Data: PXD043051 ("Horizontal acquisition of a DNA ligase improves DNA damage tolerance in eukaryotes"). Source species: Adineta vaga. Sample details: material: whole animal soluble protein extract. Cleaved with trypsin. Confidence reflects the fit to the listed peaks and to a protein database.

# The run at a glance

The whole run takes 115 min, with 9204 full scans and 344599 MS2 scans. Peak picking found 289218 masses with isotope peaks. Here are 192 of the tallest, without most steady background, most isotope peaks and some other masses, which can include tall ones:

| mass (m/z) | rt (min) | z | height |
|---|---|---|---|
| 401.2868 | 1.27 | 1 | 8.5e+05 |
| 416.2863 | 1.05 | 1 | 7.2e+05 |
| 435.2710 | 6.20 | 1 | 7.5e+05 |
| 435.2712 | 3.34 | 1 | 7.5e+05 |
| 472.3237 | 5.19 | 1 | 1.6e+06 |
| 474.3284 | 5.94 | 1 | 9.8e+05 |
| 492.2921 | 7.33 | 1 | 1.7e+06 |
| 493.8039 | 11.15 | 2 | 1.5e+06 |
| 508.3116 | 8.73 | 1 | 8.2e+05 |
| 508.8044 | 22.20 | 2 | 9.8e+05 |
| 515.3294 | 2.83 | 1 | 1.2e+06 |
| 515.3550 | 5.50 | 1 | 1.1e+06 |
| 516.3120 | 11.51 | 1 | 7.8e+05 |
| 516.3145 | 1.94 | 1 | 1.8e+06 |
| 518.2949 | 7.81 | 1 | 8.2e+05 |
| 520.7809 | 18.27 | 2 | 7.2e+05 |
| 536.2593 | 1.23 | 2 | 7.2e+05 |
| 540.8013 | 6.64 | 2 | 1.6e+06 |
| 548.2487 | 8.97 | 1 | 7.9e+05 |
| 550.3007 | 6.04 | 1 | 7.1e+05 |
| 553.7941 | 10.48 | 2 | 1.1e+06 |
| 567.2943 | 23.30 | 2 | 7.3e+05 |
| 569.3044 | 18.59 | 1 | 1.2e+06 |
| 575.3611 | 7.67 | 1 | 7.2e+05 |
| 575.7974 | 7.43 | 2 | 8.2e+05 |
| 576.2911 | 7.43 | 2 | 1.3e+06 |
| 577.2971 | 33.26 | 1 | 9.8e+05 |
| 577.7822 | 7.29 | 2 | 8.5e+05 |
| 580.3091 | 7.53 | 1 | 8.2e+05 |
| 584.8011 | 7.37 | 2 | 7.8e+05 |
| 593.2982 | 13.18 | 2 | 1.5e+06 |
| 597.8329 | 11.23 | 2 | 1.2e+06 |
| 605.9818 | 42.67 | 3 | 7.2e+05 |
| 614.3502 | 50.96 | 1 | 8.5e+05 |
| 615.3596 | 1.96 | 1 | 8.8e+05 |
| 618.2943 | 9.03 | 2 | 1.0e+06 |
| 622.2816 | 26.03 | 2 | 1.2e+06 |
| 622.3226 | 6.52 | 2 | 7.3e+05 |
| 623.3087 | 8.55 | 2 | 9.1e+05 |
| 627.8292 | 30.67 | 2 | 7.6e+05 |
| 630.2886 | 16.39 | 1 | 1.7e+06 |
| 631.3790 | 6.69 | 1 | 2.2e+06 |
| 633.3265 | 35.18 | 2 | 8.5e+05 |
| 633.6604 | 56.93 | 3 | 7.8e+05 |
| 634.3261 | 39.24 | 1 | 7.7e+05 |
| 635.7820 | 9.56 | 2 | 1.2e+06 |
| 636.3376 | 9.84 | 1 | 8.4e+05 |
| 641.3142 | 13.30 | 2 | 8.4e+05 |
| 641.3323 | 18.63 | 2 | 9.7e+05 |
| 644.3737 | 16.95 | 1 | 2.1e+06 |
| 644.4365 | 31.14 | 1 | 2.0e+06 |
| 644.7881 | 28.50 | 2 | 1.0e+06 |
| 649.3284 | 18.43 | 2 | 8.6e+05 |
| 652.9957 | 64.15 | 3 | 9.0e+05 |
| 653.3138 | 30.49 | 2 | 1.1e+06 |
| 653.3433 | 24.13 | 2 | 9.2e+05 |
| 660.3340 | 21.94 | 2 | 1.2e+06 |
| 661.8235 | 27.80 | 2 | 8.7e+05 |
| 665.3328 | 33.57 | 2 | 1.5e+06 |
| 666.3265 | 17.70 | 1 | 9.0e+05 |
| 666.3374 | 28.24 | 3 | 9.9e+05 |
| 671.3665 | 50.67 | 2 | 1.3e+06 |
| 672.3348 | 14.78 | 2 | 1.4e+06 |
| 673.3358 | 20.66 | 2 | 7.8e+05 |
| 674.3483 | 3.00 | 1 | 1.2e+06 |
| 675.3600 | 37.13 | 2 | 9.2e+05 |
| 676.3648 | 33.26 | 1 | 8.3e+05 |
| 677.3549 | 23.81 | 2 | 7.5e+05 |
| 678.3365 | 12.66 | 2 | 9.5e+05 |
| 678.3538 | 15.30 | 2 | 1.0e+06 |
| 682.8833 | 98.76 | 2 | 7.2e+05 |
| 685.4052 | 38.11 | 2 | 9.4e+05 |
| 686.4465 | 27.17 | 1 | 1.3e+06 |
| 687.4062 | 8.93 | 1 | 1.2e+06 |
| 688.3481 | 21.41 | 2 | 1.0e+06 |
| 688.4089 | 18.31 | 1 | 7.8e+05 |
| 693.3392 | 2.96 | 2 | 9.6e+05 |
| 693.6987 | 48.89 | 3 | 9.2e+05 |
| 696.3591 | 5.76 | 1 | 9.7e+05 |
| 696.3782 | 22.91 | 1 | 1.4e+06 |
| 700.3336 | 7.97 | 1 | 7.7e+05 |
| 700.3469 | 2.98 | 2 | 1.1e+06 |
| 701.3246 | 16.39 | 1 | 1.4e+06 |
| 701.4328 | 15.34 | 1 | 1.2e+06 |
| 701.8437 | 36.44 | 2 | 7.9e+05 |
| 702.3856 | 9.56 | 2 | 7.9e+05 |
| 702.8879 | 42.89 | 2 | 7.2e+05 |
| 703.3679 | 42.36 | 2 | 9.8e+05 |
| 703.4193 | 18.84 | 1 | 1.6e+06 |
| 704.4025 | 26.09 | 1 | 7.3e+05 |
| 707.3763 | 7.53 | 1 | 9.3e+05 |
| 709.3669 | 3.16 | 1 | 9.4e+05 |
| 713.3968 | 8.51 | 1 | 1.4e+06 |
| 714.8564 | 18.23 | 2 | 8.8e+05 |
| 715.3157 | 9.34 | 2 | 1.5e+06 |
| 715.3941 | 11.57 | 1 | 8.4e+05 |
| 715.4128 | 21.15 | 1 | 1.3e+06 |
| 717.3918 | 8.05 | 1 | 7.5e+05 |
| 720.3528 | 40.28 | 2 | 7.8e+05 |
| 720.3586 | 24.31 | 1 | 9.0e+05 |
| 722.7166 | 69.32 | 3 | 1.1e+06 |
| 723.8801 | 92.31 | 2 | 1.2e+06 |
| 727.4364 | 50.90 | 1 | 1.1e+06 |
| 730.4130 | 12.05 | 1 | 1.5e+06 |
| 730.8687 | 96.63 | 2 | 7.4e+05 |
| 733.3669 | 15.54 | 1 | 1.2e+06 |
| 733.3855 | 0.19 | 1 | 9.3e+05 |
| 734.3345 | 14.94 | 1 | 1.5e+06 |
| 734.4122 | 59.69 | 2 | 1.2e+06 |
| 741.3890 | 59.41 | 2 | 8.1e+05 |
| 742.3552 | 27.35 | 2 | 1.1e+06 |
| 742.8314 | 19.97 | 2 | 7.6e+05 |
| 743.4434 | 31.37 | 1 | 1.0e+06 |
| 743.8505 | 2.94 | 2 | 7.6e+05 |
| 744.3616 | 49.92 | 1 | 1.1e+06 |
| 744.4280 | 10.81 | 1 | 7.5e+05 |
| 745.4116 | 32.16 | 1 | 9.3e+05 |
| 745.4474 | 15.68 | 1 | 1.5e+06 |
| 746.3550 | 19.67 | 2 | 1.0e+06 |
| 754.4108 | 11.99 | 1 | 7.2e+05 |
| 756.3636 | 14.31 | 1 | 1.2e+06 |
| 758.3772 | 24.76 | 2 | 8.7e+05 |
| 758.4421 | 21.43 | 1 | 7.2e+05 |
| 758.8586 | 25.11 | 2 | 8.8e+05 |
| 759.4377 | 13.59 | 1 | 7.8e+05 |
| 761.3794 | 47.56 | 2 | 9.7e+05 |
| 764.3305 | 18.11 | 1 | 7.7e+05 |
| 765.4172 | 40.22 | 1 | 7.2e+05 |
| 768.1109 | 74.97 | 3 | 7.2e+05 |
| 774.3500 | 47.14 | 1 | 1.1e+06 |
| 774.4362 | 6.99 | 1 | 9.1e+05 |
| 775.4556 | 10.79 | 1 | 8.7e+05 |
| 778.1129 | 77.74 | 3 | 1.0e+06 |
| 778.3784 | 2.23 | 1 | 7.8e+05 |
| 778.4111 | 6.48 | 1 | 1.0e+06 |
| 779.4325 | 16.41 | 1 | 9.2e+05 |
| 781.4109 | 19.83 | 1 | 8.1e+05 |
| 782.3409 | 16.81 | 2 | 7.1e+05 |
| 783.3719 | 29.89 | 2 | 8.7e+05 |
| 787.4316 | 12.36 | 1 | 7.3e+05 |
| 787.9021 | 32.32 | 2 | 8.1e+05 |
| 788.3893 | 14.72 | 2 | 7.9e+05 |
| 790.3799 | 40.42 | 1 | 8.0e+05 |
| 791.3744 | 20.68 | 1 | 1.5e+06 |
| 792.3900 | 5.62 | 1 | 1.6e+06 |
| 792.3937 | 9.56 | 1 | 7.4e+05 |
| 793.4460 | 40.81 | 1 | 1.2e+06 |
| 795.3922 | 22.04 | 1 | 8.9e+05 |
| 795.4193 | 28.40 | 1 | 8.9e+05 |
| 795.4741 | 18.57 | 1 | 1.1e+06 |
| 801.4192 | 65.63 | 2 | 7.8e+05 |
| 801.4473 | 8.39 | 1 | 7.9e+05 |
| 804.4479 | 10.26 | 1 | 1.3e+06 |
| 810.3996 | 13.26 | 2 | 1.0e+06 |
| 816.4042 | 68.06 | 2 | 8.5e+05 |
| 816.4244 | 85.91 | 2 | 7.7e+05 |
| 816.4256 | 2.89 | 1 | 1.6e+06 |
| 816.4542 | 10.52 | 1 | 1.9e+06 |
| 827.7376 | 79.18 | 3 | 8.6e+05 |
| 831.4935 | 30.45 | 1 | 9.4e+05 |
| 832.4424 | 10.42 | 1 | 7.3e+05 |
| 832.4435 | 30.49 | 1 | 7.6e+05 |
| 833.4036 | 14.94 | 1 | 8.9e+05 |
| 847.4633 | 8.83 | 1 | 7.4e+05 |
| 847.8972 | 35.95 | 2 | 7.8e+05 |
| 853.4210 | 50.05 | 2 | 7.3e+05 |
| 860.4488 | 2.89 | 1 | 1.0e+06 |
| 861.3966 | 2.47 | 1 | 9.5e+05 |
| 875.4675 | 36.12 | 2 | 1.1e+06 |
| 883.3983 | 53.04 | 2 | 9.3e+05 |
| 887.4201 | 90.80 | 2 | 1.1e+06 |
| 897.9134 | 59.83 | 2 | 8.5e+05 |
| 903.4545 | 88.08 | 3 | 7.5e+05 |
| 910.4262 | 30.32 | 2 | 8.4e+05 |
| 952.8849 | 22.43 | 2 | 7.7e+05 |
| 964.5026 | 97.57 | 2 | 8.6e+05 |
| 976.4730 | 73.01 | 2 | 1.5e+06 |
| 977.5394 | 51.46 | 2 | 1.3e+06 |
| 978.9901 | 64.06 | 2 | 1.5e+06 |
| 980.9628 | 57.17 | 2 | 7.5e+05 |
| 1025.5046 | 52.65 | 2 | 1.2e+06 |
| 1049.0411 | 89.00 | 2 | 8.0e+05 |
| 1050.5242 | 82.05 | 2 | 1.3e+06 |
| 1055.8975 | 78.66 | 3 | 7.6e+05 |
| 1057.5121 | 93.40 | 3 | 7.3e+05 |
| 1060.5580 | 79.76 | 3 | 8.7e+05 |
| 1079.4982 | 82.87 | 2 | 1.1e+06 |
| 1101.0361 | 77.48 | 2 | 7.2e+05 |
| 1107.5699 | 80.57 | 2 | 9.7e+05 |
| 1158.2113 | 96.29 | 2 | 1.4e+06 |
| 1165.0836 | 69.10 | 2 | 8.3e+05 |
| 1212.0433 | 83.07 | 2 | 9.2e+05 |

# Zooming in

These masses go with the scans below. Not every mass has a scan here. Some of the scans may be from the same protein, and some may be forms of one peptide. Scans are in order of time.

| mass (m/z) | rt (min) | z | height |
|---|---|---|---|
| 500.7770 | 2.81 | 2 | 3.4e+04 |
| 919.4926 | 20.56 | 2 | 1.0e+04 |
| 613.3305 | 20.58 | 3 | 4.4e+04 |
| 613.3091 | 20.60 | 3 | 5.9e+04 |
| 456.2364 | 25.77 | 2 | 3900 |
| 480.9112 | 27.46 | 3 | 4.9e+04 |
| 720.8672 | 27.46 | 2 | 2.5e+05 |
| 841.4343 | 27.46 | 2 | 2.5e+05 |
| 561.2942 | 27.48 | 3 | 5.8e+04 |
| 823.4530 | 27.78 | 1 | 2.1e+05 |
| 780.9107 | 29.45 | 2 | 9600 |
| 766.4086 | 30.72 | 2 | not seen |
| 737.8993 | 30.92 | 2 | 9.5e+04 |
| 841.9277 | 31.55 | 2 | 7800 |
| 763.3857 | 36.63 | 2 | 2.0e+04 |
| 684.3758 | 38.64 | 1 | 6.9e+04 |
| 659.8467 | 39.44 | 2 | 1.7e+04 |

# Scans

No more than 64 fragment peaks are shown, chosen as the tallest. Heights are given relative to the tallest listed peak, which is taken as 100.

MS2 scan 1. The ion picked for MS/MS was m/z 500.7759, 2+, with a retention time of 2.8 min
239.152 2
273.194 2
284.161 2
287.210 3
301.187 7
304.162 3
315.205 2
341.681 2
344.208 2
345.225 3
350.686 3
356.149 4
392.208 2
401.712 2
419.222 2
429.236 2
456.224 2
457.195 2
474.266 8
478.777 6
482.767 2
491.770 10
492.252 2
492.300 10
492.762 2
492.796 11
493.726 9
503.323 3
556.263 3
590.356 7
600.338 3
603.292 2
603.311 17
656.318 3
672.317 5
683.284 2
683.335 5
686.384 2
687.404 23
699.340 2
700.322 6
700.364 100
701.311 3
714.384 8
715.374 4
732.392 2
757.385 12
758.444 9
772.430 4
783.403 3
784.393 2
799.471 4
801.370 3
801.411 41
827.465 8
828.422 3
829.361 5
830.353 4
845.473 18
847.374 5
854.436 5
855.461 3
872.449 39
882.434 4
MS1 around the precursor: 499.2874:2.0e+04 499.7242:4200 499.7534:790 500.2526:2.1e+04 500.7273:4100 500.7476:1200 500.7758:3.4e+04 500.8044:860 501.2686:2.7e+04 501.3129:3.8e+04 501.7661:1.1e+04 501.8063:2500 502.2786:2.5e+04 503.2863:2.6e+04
Interpretation: KATPEEVAR
Match confidence: 99%
Protein: a variant or close relative of Fructose-bisphosphate aldolase (EDS130_LOCUS27075, A0A814YPG0, Adineta ricciae)
Fragment ions: 273.194 a3 | 284.161 b3-NH3 | 301.187 b3 | 341.681 y6-H2O++ | 345.225 y3 | 350.686 y6++ | 392.208 y7-H2O++ | 457.195 internal-TPEE | 474.266 y4 | 491.770 parent-H2O++ | 603.311 y5 | 683.335 y6-NH3 | 700.364 y6 | 783.403 y7-H2O | 801.411 y7 | 854.436 y8-H2O | 872.449 y8

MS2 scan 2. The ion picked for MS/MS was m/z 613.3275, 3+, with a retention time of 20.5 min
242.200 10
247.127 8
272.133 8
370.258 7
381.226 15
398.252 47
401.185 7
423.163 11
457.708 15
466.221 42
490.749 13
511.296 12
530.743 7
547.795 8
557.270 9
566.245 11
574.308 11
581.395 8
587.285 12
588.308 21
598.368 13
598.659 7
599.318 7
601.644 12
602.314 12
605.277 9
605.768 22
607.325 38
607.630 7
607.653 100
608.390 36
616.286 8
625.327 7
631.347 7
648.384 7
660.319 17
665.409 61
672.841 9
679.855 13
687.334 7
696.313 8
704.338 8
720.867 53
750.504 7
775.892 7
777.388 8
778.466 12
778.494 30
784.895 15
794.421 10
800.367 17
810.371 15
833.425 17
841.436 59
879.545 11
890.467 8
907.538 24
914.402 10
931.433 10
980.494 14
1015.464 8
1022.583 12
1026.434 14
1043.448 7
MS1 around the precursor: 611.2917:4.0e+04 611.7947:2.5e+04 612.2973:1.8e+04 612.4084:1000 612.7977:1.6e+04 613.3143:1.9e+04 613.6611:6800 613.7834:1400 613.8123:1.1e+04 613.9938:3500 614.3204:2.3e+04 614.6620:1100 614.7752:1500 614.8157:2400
Interpretation: RLQPIGLENNEENRR
Match confidence: 99%
Protein: Fructose-bisphosphate aldolase (EDS130_LOCUS27075, A0A814YPG0, Adineta ricciae)
Fragment ions: 242.200 a2 | 370.258 a3 | 381.226 b3-NH3 | 398.252 b3 | 457.708 y7-NH3++ | 466.221 y7++ | 511.296 b9++ | 530.743 y8++ | 574.308 y4 | 587.285 y9++ | 607.325 parent-H2O+++ | 607.653 parent-NH3+++ | 608.390 b5 | 648.384 b6-NH3 | 665.409 b6 | 720.867 y12++ | 750.504 a7 | 775.892 y13-H2O++ | 778.494 b7 | 784.895 y13++ | 800.367 y6-NH3 | 841.436 y14++ | 879.545 a8 | 907.538 b8 | 914.402 y7-NH3 | 931.433 y7 | 1043.448 y8-NH3

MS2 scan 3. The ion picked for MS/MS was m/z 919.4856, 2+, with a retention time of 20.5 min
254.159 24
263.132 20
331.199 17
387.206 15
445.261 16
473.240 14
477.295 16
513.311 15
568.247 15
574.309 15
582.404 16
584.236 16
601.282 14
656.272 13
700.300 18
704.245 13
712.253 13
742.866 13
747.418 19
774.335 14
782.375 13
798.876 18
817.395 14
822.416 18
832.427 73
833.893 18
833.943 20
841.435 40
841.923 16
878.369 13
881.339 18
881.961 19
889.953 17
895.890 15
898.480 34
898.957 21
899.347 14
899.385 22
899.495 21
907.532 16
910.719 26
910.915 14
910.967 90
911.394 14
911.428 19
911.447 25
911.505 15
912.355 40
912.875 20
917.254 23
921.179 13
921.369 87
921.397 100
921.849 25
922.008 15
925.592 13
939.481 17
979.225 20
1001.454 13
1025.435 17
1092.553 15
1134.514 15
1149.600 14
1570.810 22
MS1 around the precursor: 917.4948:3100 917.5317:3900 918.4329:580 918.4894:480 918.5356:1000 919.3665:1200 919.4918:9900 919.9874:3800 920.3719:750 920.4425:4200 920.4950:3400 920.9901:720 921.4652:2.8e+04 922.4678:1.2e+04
Same neutral mass as scan 2, at another charge and at about the same time. Recurring here: that scan's b8, y4 and y14++.
Interpretation: RLQPIGLENNEENRR
Match confidence: 90%
Protein: Fructose-bisphosphate aldolase (EDS130_LOCUS27075, A0A814YPG0, Adineta ricciae)
Fragment ions: 445.261 y3 | 477.295 b4-H2O | 574.309 y4 | 817.395 y6 | 832.427 b14++ | 841.435 y14++ | 907.532 b8 | 910.967 parent-NH3++

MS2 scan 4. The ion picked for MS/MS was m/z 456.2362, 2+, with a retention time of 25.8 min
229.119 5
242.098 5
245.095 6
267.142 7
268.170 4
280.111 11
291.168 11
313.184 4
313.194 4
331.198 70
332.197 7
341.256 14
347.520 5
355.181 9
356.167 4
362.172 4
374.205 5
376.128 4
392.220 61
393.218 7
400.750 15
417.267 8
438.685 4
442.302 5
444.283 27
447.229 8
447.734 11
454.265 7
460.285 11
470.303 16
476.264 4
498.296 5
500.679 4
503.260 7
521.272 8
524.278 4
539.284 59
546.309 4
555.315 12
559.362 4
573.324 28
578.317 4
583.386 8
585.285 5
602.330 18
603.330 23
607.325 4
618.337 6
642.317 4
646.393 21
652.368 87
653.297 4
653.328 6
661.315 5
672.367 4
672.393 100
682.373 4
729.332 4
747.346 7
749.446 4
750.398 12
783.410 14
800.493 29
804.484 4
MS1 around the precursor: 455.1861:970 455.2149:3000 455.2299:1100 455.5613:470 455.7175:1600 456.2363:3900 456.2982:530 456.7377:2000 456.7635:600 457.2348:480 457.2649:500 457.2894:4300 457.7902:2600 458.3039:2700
Interpretation: QMLFTGSK
Match confidence: 99%
Protein: Fructose-bisphosphate aldolase (EDS130_LOCUS27075, A0A814YPG0, Adineta ricciae)
Fragment ions: 242.098 b2-H2O | 291.168 y3 | 355.181 b3-H2O | 356.167 b3-NH3 | 374.205 y4-H2O | 392.220 y4 | 447.229 parent-H2O++ | 521.272 y5-H2O | 539.284 y5 | 652.368 y6 | 747.346 b7-H2O | 783.410 y7

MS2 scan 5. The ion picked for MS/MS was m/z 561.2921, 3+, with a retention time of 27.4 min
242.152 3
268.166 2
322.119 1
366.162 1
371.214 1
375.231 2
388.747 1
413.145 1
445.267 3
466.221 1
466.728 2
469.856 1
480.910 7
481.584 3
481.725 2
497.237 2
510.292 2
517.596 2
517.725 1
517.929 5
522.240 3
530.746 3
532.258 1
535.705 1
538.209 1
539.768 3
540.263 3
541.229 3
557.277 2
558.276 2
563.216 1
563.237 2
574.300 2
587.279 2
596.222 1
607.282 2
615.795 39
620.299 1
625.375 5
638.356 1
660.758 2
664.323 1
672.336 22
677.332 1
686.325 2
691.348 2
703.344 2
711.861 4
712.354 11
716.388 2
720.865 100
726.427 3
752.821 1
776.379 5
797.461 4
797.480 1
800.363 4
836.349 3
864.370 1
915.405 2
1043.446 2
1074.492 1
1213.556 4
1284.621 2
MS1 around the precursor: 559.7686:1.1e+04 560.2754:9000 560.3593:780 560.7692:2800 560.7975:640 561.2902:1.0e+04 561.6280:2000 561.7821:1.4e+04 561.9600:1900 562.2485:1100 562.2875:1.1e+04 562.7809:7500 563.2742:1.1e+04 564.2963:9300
Compared with scan 2, this peptide measures about 156.11 Da lighter. Recurring here: scan 2's y4, y7++, y8++, y9++ and y12++. Moved by the same mass: that scan's b3 to 242.152 (b2 here).
Interpretation: LQPIGLENNEENRR
Match confidence: 99%
Protein: Fructose-bisphosphate aldolase (EDS130_LOCUS27075, A0A814YPG0, Adineta ricciae)
Fragment ions: 242.152 b2 | 268.166 internal-PIG | 445.267 y3 | 466.221 y7++ | 480.910 y12+++ | 510.292 internal-PIGLE | 530.746 y8++ | 557.277 y4-NH3 | 574.300 y4 | 587.279 y9++ | 607.282 y10-NH3++ | 615.795 y10++ | 672.336 y11++ | 686.325 y5-NH3 | 703.344 y5 | 711.861 y12-H2O++ | 712.354 y12-NH3++ | 720.865 y12++ | 776.379 y13-NH3++ | 800.363 y6-NH3 | 1043.446 y8-NH3 | 1213.556 y10-NH3

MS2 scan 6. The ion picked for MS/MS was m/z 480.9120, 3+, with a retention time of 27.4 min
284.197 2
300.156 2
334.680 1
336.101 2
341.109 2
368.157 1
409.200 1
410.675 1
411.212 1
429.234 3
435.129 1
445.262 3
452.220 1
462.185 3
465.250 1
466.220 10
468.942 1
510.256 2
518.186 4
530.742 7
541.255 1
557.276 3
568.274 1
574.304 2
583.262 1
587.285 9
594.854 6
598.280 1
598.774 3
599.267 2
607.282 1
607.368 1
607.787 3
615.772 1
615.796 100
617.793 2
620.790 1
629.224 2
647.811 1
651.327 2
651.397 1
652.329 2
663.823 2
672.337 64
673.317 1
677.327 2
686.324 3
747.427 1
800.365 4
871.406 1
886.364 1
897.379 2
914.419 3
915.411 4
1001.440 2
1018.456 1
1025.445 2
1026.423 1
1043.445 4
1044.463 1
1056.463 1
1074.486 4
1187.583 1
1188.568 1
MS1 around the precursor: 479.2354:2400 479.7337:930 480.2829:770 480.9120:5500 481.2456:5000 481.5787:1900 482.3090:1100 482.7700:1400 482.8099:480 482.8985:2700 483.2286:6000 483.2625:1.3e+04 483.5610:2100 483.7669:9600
Relative to scan 5, this peptide measures about 241.14 Da lighter. The two peak together, so the shorter may have broken off the longer in the ion source. Shared peaks include that scan's y3, y4, y7++, y8++, y9++, y10++ and y11++.
Interpretation: PIGLENNEENRR
Match confidence: 99%
Protein: Fructose-bisphosphate aldolase (EDS130_LOCUS27075, A0A814YPG0, Adineta ricciae)
Fragment ions: 284.197 internal-IGL | 300.156 internal-GLE | 409.200 y6++ | 445.262 y3 | 466.220 y7++ | 530.742 y8++ | 557.276 y4-NH3 | 574.304 y4 | 587.285 y9++ | 607.282 y10-NH3++ | 615.796 y10++ | 663.823 y11-NH3++ | 672.337 y11++ | 686.324 y5-NH3 | 800.365 y6-NH3 | 1043.445 y8-NH3

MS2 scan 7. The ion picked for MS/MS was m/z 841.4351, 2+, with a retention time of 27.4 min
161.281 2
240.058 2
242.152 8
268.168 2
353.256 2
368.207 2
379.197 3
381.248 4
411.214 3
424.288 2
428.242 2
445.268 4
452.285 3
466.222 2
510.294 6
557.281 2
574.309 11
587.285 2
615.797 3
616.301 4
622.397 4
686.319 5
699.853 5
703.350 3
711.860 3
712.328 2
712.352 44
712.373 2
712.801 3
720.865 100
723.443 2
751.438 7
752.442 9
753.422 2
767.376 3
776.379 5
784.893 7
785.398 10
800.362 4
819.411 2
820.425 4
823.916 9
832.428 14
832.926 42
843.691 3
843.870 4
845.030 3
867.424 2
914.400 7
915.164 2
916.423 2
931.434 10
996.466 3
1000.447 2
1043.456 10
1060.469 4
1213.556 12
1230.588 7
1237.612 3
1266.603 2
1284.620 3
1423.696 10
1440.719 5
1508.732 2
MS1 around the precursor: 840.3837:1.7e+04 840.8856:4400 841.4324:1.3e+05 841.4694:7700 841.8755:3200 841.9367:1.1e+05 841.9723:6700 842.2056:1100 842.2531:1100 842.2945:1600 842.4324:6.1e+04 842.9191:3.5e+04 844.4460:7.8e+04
The same neutral mass as scan 5, in a different charge state and at about the same time. Shared peaks include scan 5's b2, y3, y4, y5, y7++, y9++, y10++ and y12++.
Interpretation: LQPIGLENNEENRR
Match confidence: 99%
Protein: Fructose-bisphosphate aldolase (EDS130_LOCUS27075, A0A814YPG0, Adineta ricciae)
Fragment ions: 242.152 b2 | 268.168 internal-PIG | 381.248 internal-PIGL | 428.242 y3-NH3 | 445.268 y3 | 452.285 b4 | 466.222 y7++ | 510.294 internal-PIGLE | 557.281 y4-NH3 | 574.309 y4 | 587.285 y9++ | 615.797 y10++ | 616.301 y10++ isotope | 622.397 b6 | 686.319 y5-NH3 | 703.350 y5 | 711.860 y12-H2O++ | 712.352 y12-NH3++ | 720.865 y12++ | 723.443 a7 | 751.438 b7 | 776.379 y13-NH3++ | 784.893 y13++ | 785.398 y13++ isotope | 800.362 y6-NH3 | 832.428 parent-H2O++ | 832.926 parent-NH3++ | 914.400 y7-NH3 | 931.434 y7 | 1043.456 y8-NH3 | 1060.469 y8 | 1213.556 y10-NH3 | 1230.588 y10 | 1237.612 b11 | 1423.696 y12-NH3 | 1440.719 y12

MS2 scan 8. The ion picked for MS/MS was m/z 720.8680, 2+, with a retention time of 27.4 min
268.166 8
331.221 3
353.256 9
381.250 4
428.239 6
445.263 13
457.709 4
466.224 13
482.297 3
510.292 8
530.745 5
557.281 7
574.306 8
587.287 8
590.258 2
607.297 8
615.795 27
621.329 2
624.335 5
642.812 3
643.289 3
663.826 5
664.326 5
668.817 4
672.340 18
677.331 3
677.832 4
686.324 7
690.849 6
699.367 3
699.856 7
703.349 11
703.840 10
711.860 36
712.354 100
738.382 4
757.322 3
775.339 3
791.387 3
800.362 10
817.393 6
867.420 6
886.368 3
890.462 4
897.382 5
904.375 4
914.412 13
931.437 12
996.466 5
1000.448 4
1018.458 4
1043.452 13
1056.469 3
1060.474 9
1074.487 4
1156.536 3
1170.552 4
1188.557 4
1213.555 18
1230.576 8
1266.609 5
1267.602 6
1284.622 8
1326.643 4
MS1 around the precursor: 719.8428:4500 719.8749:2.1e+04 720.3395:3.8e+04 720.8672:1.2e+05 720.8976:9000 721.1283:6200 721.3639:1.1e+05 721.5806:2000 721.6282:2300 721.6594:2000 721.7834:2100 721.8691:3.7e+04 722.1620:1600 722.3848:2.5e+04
The same neutral mass as scan 6, at another charge and at about the same time. Shared peaks include scan 6's y3, y4, y7++, y8++, y9++, y10++ and y11++.
Interpretation: PIGLENNEENRR
Match confidence: 99%
Protein: Fructose-bisphosphate aldolase (EDS130_LOCUS27075, A0A814YPG0, Adineta ricciae)
Fragment ions: 268.166 b3 | 331.221 y2 | 353.256 a4 | 381.250 b4 | 428.239 y3-NH3 | 445.263 y3 | 457.709 y7-NH3++ | 466.224 y7++ | 482.297 a5 | 510.292 b5 | 530.745 y8++ | 557.281 y4-NH3 | 574.306 y4 | 587.287 y9++ | 615.795 y10++ | 624.335 b6 | 663.826 y11-NH3++ | 664.326 y11-NH3++ isotope | 672.340 y11++ | 686.324 y5-NH3 | 703.349 y5 | 711.860 parent-H2O++ | 712.354 parent-NH3++ | 738.382 b7 | 800.362 y6-NH3 | 817.393 y6 | 867.420 b8 | 914.412 y7-NH3 | 931.437 y7 | 996.466 b9 | 1043.452 y8-NH3 | 1060.474 y8 | 1156.536 y9-NH3 | 1213.555 y10-NH3 | 1230.576 y10 | 1266.609 b11 | 1267.602 b11 isotope | 1326.643 y11-NH3

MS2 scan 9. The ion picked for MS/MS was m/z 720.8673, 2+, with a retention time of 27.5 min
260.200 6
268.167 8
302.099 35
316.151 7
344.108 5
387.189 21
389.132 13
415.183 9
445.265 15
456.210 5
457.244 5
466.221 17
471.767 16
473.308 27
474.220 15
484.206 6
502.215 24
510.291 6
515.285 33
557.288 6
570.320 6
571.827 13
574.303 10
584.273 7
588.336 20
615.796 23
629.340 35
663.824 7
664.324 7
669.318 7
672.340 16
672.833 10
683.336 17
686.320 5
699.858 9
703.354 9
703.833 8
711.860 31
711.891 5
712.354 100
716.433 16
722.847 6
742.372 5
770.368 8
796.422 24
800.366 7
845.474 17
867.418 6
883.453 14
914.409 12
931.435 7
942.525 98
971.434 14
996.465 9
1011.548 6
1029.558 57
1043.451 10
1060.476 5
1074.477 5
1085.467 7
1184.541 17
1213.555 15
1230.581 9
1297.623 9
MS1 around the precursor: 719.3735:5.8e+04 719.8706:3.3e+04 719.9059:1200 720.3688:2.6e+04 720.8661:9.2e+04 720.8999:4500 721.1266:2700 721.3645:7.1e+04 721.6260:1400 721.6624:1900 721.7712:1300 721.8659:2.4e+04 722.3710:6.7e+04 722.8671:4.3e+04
The same precursor as scan 8 and at about the same time. Recurring here: that scan's y4, y5, y7, y7++, y8, y10, y10++ and y11++.
Interpretation: PIGLENNEENRR
Match confidence: 99%
Protein: Fructose-bisphosphate aldolase (EDS130_LOCUS27075, A0A814YPG0, Adineta ricciae)
Fragment ions: 268.167 b3 | 445.265 y3 | 466.221 y7++ | 510.291 b5 | 557.288 y4-NH3 | 574.303 y4 | 615.796 y10++ | 663.824 y11-NH3++ | 664.324 y11-NH3++ isotope | 672.340 y11++ | 686.320 y5-NH3 | 703.354 y5 | 711.860 parent-H2O++ | 712.354 parent-NH3++ | 800.366 y6-NH3 | 867.418 b8 | 914.409 y7-NH3 | 931.435 y7 | 996.465 b9 | 1043.451 y8-NH3 | 1060.476 y8 | 1213.555 y10-NH3 | 1230.581 y10

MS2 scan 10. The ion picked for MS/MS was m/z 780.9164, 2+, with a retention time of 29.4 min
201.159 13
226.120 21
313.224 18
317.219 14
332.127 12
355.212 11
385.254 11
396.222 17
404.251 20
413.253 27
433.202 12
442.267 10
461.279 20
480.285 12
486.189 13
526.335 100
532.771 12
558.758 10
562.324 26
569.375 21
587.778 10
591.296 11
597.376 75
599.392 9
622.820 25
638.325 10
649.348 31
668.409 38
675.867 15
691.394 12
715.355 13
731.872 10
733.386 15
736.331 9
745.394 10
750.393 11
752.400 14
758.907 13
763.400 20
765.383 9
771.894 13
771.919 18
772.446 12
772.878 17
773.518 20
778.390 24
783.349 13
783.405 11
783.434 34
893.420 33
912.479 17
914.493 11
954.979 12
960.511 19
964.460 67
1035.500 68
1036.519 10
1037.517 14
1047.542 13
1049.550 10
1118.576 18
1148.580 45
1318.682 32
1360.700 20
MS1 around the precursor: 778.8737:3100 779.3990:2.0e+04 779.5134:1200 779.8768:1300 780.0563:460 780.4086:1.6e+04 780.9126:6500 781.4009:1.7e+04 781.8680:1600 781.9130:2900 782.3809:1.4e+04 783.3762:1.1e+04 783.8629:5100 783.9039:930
Interpretation: (+57.02)-GKGLLAADESTGSIGK
Match confidence: 45%
Competing matches: GK(+57.02)GLLAADESTGSIGK - 30%
These differ only in where the modification sits.
Protein: Fructose-bisphosphate aldolase (EDS130_LOCUS27075, A0A814YPG0, Adineta ricciae), if the peptide is right
Fragment ions (best match): 226.120 b2-NH3 | 317.219 y3 | 385.254 a4 | 396.222 b4-NH3 | 404.251 y4 | 413.253 b4 | 461.279 y5 | 526.335 b5 | 562.324 y6 | 569.375 a6 | 597.376 b6 | 622.820 b13++ | 649.348 y7 | 668.409 b7 | 771.919 parent-H2O++ | 778.390 y8 | 783.434 b8 | 893.420 y9 | 912.479 b9 | 964.460 y10 | 1035.500 y11 | 1148.580 y12 | 1318.682 y14

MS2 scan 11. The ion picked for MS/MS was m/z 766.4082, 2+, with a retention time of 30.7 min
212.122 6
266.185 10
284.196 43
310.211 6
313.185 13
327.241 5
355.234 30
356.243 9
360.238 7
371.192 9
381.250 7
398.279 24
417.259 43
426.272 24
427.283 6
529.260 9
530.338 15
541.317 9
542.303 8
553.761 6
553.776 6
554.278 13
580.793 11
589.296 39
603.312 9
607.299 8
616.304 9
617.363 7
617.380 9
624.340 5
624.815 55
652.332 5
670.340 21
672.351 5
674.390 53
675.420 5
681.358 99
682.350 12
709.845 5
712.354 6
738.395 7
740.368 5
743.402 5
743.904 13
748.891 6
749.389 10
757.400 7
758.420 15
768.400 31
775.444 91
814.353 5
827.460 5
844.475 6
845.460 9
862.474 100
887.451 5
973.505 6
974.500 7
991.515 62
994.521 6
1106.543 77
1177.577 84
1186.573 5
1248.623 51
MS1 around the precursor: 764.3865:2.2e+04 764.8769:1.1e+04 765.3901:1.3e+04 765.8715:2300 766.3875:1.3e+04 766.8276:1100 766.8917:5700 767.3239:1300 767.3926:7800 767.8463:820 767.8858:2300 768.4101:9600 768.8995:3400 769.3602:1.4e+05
Interpretation: GLLAADESTGSIGK(+57.02)R
Match confidence: 70%
Protein: Fructose-bisphosphate aldolase (EDS130_LOCUS27075, A0A814YPG0, Adineta ricciae), if the peptide is right
Fragment ions: 266.185 b3-H2O | 284.196 b3 | 327.241 a4 | 355.234 b4 | 360.238 y2 | 371.192 internal-LAAD | 398.279 a5 | 417.259 y3 | 426.272 b5 | 530.338 y4 | 553.776 y10++ | 589.296 y11++ | 616.304 y12-NH3++ | 617.380 y5 | 624.815 y12++ | 652.332 b7-H2O | 670.340 b7 | 672.351 y13-H2O++ | 674.390 y6 | 681.358 y13++ | 757.400 parent-H2O++ | 758.420 y7-NH3 | 775.444 y7 | 844.475 y8-H2O | 845.460 y8-NH3 | 862.474 y8 | 973.505 y9-H2O | 974.500 y9-NH3 | 991.515 y9 | 1106.543 y10 | 1177.577 y11 | 1248.623 y12

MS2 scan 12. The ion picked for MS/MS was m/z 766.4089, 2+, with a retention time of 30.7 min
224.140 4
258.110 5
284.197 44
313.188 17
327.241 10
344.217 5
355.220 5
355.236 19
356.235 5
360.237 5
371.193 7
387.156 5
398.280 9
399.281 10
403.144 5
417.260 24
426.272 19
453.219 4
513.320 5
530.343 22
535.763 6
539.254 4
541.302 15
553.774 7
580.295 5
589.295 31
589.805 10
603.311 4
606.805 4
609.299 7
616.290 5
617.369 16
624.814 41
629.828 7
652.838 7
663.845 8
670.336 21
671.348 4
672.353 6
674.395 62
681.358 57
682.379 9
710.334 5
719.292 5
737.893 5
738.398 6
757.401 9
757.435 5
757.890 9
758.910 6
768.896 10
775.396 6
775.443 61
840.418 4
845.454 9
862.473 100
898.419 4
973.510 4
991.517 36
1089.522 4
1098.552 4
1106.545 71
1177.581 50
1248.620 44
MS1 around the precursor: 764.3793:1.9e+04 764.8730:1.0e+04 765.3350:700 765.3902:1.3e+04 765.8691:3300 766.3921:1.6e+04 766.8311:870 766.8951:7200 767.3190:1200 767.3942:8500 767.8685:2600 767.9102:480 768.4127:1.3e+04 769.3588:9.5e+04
Interpretation: GLLAADESTGSIGK(+57.02)R
Match confidence: 75%
Protein: Fructose-bisphosphate aldolase (EDS130_LOCUS27075, A0A814YPG0, Adineta ricciae), if the peptide is right
Fragment ions: 258.110 internal-AAD | 284.197 b3 | 327.241 a4 | 355.236 b4 | 360.237 y2 | 371.193 internal-LAAD | 398.280 a5 | 403.144 internal-ADES | 417.260 y3 | 426.272 b5 | 513.320 y4-NH3 | 530.343 y4 | 541.302 b6 | 553.774 y10++ | 580.295 y11-H2O++ | 589.295 y11++ | 617.369 y5 | 624.814 y12++ | 670.336 b7 | 672.353 y13-H2O++ | 674.395 y6 | 681.358 y13++ | 737.893 y14++ | 738.398 y14++ isotope | 757.401 parent-H2O++ | 757.435 y7-H2O | 757.890 parent-NH3++ | 775.443 y7 | 840.418 b9-H2O | 845.454 y8-NH3 | 862.473 y8 | 973.510 y9-H2O | 991.517 y9 | 1089.522 y10-NH3 | 1106.545 y10 | 1177.581 y11 | 1248.620 y12

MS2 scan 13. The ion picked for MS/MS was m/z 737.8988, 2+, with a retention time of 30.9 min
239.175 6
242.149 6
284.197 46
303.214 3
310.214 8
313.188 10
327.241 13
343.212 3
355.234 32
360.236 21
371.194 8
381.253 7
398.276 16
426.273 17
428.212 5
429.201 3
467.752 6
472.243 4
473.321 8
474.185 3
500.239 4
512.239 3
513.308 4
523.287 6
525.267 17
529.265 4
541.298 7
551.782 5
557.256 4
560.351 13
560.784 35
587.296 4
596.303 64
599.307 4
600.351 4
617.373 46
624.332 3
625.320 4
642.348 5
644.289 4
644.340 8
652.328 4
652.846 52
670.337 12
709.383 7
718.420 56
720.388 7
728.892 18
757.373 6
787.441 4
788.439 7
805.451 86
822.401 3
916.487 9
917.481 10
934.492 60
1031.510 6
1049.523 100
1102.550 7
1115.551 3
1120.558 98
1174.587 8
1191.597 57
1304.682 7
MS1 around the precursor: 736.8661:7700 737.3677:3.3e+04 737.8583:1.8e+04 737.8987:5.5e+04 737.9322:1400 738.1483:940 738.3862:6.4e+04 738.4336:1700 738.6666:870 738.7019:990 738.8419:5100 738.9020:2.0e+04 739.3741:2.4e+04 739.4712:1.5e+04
Interpretation: GLLAADESTGSIGKR
Match confidence: 99%
Protein: Fructose-bisphosphate aldolase (EDS130_LOCUS27075, A0A814YPG0, Adineta ricciae)
Fragment ions: 284.197 b3 | 303.214 y2 | 327.241 a4 | 343.212 y3-NH3 | 355.234 b4 | 360.236 y3 | 371.194 internal-LAAD | 398.276 a5 | 426.273 b5 | 467.752 y9++ | 473.321 y4 | 523.287 b6-H2O | 525.267 y10++ | 541.298 b6 | 551.782 y11-H2O++ | 560.351 y5 | 560.784 y11++ | 587.296 y12-H2O++ | 596.303 y12++ | 600.351 y6-NH3 | 617.373 y6 | 642.348 a7 | 652.328 b7-H2O | 652.846 y13++ | 670.337 b7 | 709.383 y14++ | 718.420 y7 | 728.892 parent-H2O++ | 757.373 b8 | 787.441 y8-H2O | 805.451 y8 | 916.487 y9-H2O | 934.492 y9 | 1031.510 y10-H2O | 1049.523 y10 | 1102.550 y11-H2O | 1115.551 b12 | 1120.558 y11 | 1191.597 y12 | 1304.682 y13

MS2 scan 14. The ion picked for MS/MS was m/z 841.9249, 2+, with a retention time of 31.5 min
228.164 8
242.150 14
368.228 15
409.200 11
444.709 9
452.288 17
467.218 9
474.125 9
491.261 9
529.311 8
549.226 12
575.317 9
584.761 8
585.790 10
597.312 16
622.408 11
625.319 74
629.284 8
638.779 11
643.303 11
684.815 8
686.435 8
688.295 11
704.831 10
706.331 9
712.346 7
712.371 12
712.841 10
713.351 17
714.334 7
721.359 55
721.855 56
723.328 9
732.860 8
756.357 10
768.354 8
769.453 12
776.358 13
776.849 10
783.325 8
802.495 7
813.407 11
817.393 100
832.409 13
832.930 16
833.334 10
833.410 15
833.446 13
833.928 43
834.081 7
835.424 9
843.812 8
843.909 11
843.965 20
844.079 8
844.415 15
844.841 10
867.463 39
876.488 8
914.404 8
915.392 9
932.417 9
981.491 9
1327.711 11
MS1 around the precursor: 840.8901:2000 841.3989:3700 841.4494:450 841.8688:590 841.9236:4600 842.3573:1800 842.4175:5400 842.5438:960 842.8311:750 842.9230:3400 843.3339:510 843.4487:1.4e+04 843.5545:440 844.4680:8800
Relative to scan 7, this peptide measures about 0.98 Da heavier. Recurring here: scan 7's b2 and b4. Shifted by that mass, divided by the ion's charge: that scan's y7 to 932.417, y12++ to 721.359.
Interpretation: LQPIGLEN(+0.98)NEENRR
Match confidence: 70%
Protein: Fructose-bisphosphate aldolase (EDS130_LOCUS27075, A0A814YPG0, Adineta ricciae), if the peptide is right
Fragment ions: 242.150 b2 | 452.288 b4 | 625.319 internal-PIGLEN(+0.98) | 712.346 y12-H2O++ | 712.841 y12-NH3++ | 721.359 y12++ | 721.855 y12++ isotope | 817.393 y6 | 832.930 parent-H2O++ | 833.410 parent-NH3++ | 914.404 y7-H2O | 915.392 y7-NH3 | 932.417 y7

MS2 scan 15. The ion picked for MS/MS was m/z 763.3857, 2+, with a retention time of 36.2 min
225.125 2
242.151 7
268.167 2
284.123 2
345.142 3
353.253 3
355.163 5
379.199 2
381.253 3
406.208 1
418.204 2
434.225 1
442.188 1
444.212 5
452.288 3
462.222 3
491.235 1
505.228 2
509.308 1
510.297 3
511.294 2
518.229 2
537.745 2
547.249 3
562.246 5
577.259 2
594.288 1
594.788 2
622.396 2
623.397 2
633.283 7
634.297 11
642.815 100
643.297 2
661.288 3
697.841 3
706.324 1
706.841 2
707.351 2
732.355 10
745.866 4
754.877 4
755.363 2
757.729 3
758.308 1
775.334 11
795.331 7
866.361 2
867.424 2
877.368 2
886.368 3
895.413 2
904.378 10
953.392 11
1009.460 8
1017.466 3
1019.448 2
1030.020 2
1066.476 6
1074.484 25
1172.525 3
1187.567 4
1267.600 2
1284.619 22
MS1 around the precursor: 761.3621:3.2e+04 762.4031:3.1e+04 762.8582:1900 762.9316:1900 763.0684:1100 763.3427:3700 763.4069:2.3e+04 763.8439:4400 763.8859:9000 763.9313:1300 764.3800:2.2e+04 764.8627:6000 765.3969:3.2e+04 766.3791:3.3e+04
Relative to scan 5, the neutral mass is about 156.10 Da lighter. The peaks in common include scan 5's b2. Shifted by that mass, divided by the ion's charge: that scan's y4 to 418.204 (y3 here), y5 to 547.249 (y4 here), y10++ to 537.745 (y9++ here), y11++ to 594.288 (y10++ here), y12++ to 642.815 (y11++ here).
Interpretation: LQPIGLENNEENR
Match confidence: 99%
Protein: Fructose-bisphosphate aldolase (EDS130_LOCUS27075, A0A814YPG0, Adineta ricciae)
Fragment ions: 225.125 b2-NH3 | 242.151 b2 | 268.167 internal-PIG | 381.253 internal-PIGL | 418.204 y3 | 452.288 b4 | 509.308 b5 | 510.297 internal-PIGLE | 537.745 y9++ | 547.249 y4 | 594.288 y10++ | 594.788 y10++ isotope | 622.396 b6 | 634.297 y11-NH3++ | 642.815 y11++ | 661.288 y5 | 697.841 y12-H2O++ | 706.841 y12++ | 754.877 parent-NH3++ | 758.308 y6-NH3 | 775.334 y6 | 886.368 y7-H2O | 904.378 y7 | 1017.466 y8 | 1074.484 y9 | 1187.567 y10 | 1267.600 y11-NH3 | 1284.619 y11

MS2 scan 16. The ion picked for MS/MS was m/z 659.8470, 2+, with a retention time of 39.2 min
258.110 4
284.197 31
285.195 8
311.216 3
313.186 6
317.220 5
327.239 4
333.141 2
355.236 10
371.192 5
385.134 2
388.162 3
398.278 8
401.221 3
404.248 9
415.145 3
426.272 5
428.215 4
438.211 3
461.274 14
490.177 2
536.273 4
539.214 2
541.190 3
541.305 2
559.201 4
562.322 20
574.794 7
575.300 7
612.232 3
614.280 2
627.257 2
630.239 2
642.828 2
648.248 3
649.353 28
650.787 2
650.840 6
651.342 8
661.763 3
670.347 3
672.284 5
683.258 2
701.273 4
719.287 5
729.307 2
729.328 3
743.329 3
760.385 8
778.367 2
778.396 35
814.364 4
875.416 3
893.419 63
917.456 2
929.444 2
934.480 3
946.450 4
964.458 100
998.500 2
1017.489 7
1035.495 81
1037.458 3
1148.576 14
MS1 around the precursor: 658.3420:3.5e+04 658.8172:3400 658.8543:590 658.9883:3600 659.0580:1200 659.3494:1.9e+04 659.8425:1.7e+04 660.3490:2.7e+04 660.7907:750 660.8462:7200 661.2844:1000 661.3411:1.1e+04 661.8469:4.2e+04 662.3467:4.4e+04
Compared with scan 13, this peptide measures about 156.10 Da lighter. The peaks in common include scan 13's b3, b4, b5, b6 and b7. Shifted by that mass: scan 13's y4 to 317.220 (y3 here), y5 to 404.248 (y4 here), y6 to 461.274 (y5 here), y7 to 562.322 (y6 here), y8 to 649.353 (y7 here).
Interpretation: GLLAADESTGSIGK
Match confidence: 99%
Protein: Fructose-bisphosphate aldolase (EDS130_LOCUS27075, A0A814YPG0, Adineta ricciae)
Fragment ions: 258.110 internal-AAD | 284.197 b3 | 317.220 y3 | 327.239 a4 | 333.141 internal-STGS | 355.236 b4 | 371.192 internal-LAAD | 398.278 a5 | 404.248 y4 | 426.272 b5 | 438.211 y9-H2O++ | 461.274 y5 | 541.305 b6 | 562.322 y6 | 574.794 y12++ | 575.300 y12++ isotope | 649.353 y7 | 650.840 parent-H2O++ | 651.342 parent-NH3++ | 670.347 b7 | 760.385 y8-H2O | 778.396 y8 | 875.416 y9-H2O | 893.419 y9 | 946.450 y10-H2O | 964.458 y10 | 1017.489 y11-H2O | 1035.495 y11 | 1148.576 y12

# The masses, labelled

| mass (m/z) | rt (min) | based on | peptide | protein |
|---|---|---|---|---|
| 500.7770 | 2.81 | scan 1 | KATPEEVAR | a variant or close relative of Fructose-bisphosphate aldolase (A0A814YPG0) |
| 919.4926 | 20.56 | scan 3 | RLQPIGLENNEENRR | Fructose-bisphosphate aldolase (A0A814YPG0) |
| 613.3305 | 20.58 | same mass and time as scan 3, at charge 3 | RLQPIGLENNEENRR | Fructose-bisphosphate aldolase (A0A814YPG0) |
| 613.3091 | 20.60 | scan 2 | RLQPIGLENNEENRR | Fructose-bisphosphate aldolase (A0A814YPG0) |
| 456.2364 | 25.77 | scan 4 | QMLFTGSK | Fructose-bisphosphate aldolase (A0A814YPG0) |
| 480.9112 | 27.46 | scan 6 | PIGLENNEENRR | Fructose-bisphosphate aldolase (A0A814YPG0) |
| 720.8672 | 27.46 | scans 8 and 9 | PIGLENNEENRR | Fructose-bisphosphate aldolase (A0A814YPG0) |
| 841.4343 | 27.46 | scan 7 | LQPIGLENNEENRR | Fructose-bisphosphate aldolase (A0A814YPG0) |
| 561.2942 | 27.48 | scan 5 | LQPIGLENNEENRR | Fructose-bisphosphate aldolase (A0A814YPG0) |
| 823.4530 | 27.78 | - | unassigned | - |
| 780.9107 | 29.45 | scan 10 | (+57.02)-GKGLLAADESTGSIGK (only a guess) | Fructose-bisphosphate aldolase (A0A814YPG0), if the peptide is right |
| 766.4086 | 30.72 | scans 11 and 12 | GLLAADESTGSIGK(+57.02)R (uncertain) | Fructose-bisphosphate aldolase (A0A814YPG0), if the peptide is right |
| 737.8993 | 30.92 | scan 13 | GLLAADESTGSIGKR | Fructose-bisphosphate aldolase (A0A814YPG0) |
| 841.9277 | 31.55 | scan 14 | LQPIGLEN(+0.98)NEENRR (uncertain) | Fructose-bisphosphate aldolase (A0A814YPG0), if the peptide is right |
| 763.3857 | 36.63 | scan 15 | LQPIGLENNEENR | Fructose-bisphosphate aldolase (A0A814YPG0) |
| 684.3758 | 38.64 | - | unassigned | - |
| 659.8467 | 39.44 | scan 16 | GLLAADESTGSIGK | Fructose-bisphosphate aldolase (A0A814YPG0) |

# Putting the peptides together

- Scans 1, 2, 3, 4, 5, 6, 7, 8, 9, 13, 15 and 16: 8 peptides of Fructose-bisphosphate aldolase (EDS130_LOCUS27075, A0A814YPG0, Adineta ricciae) or of its close relatives. Scans 10, 11, 12 and 14 may belong here too.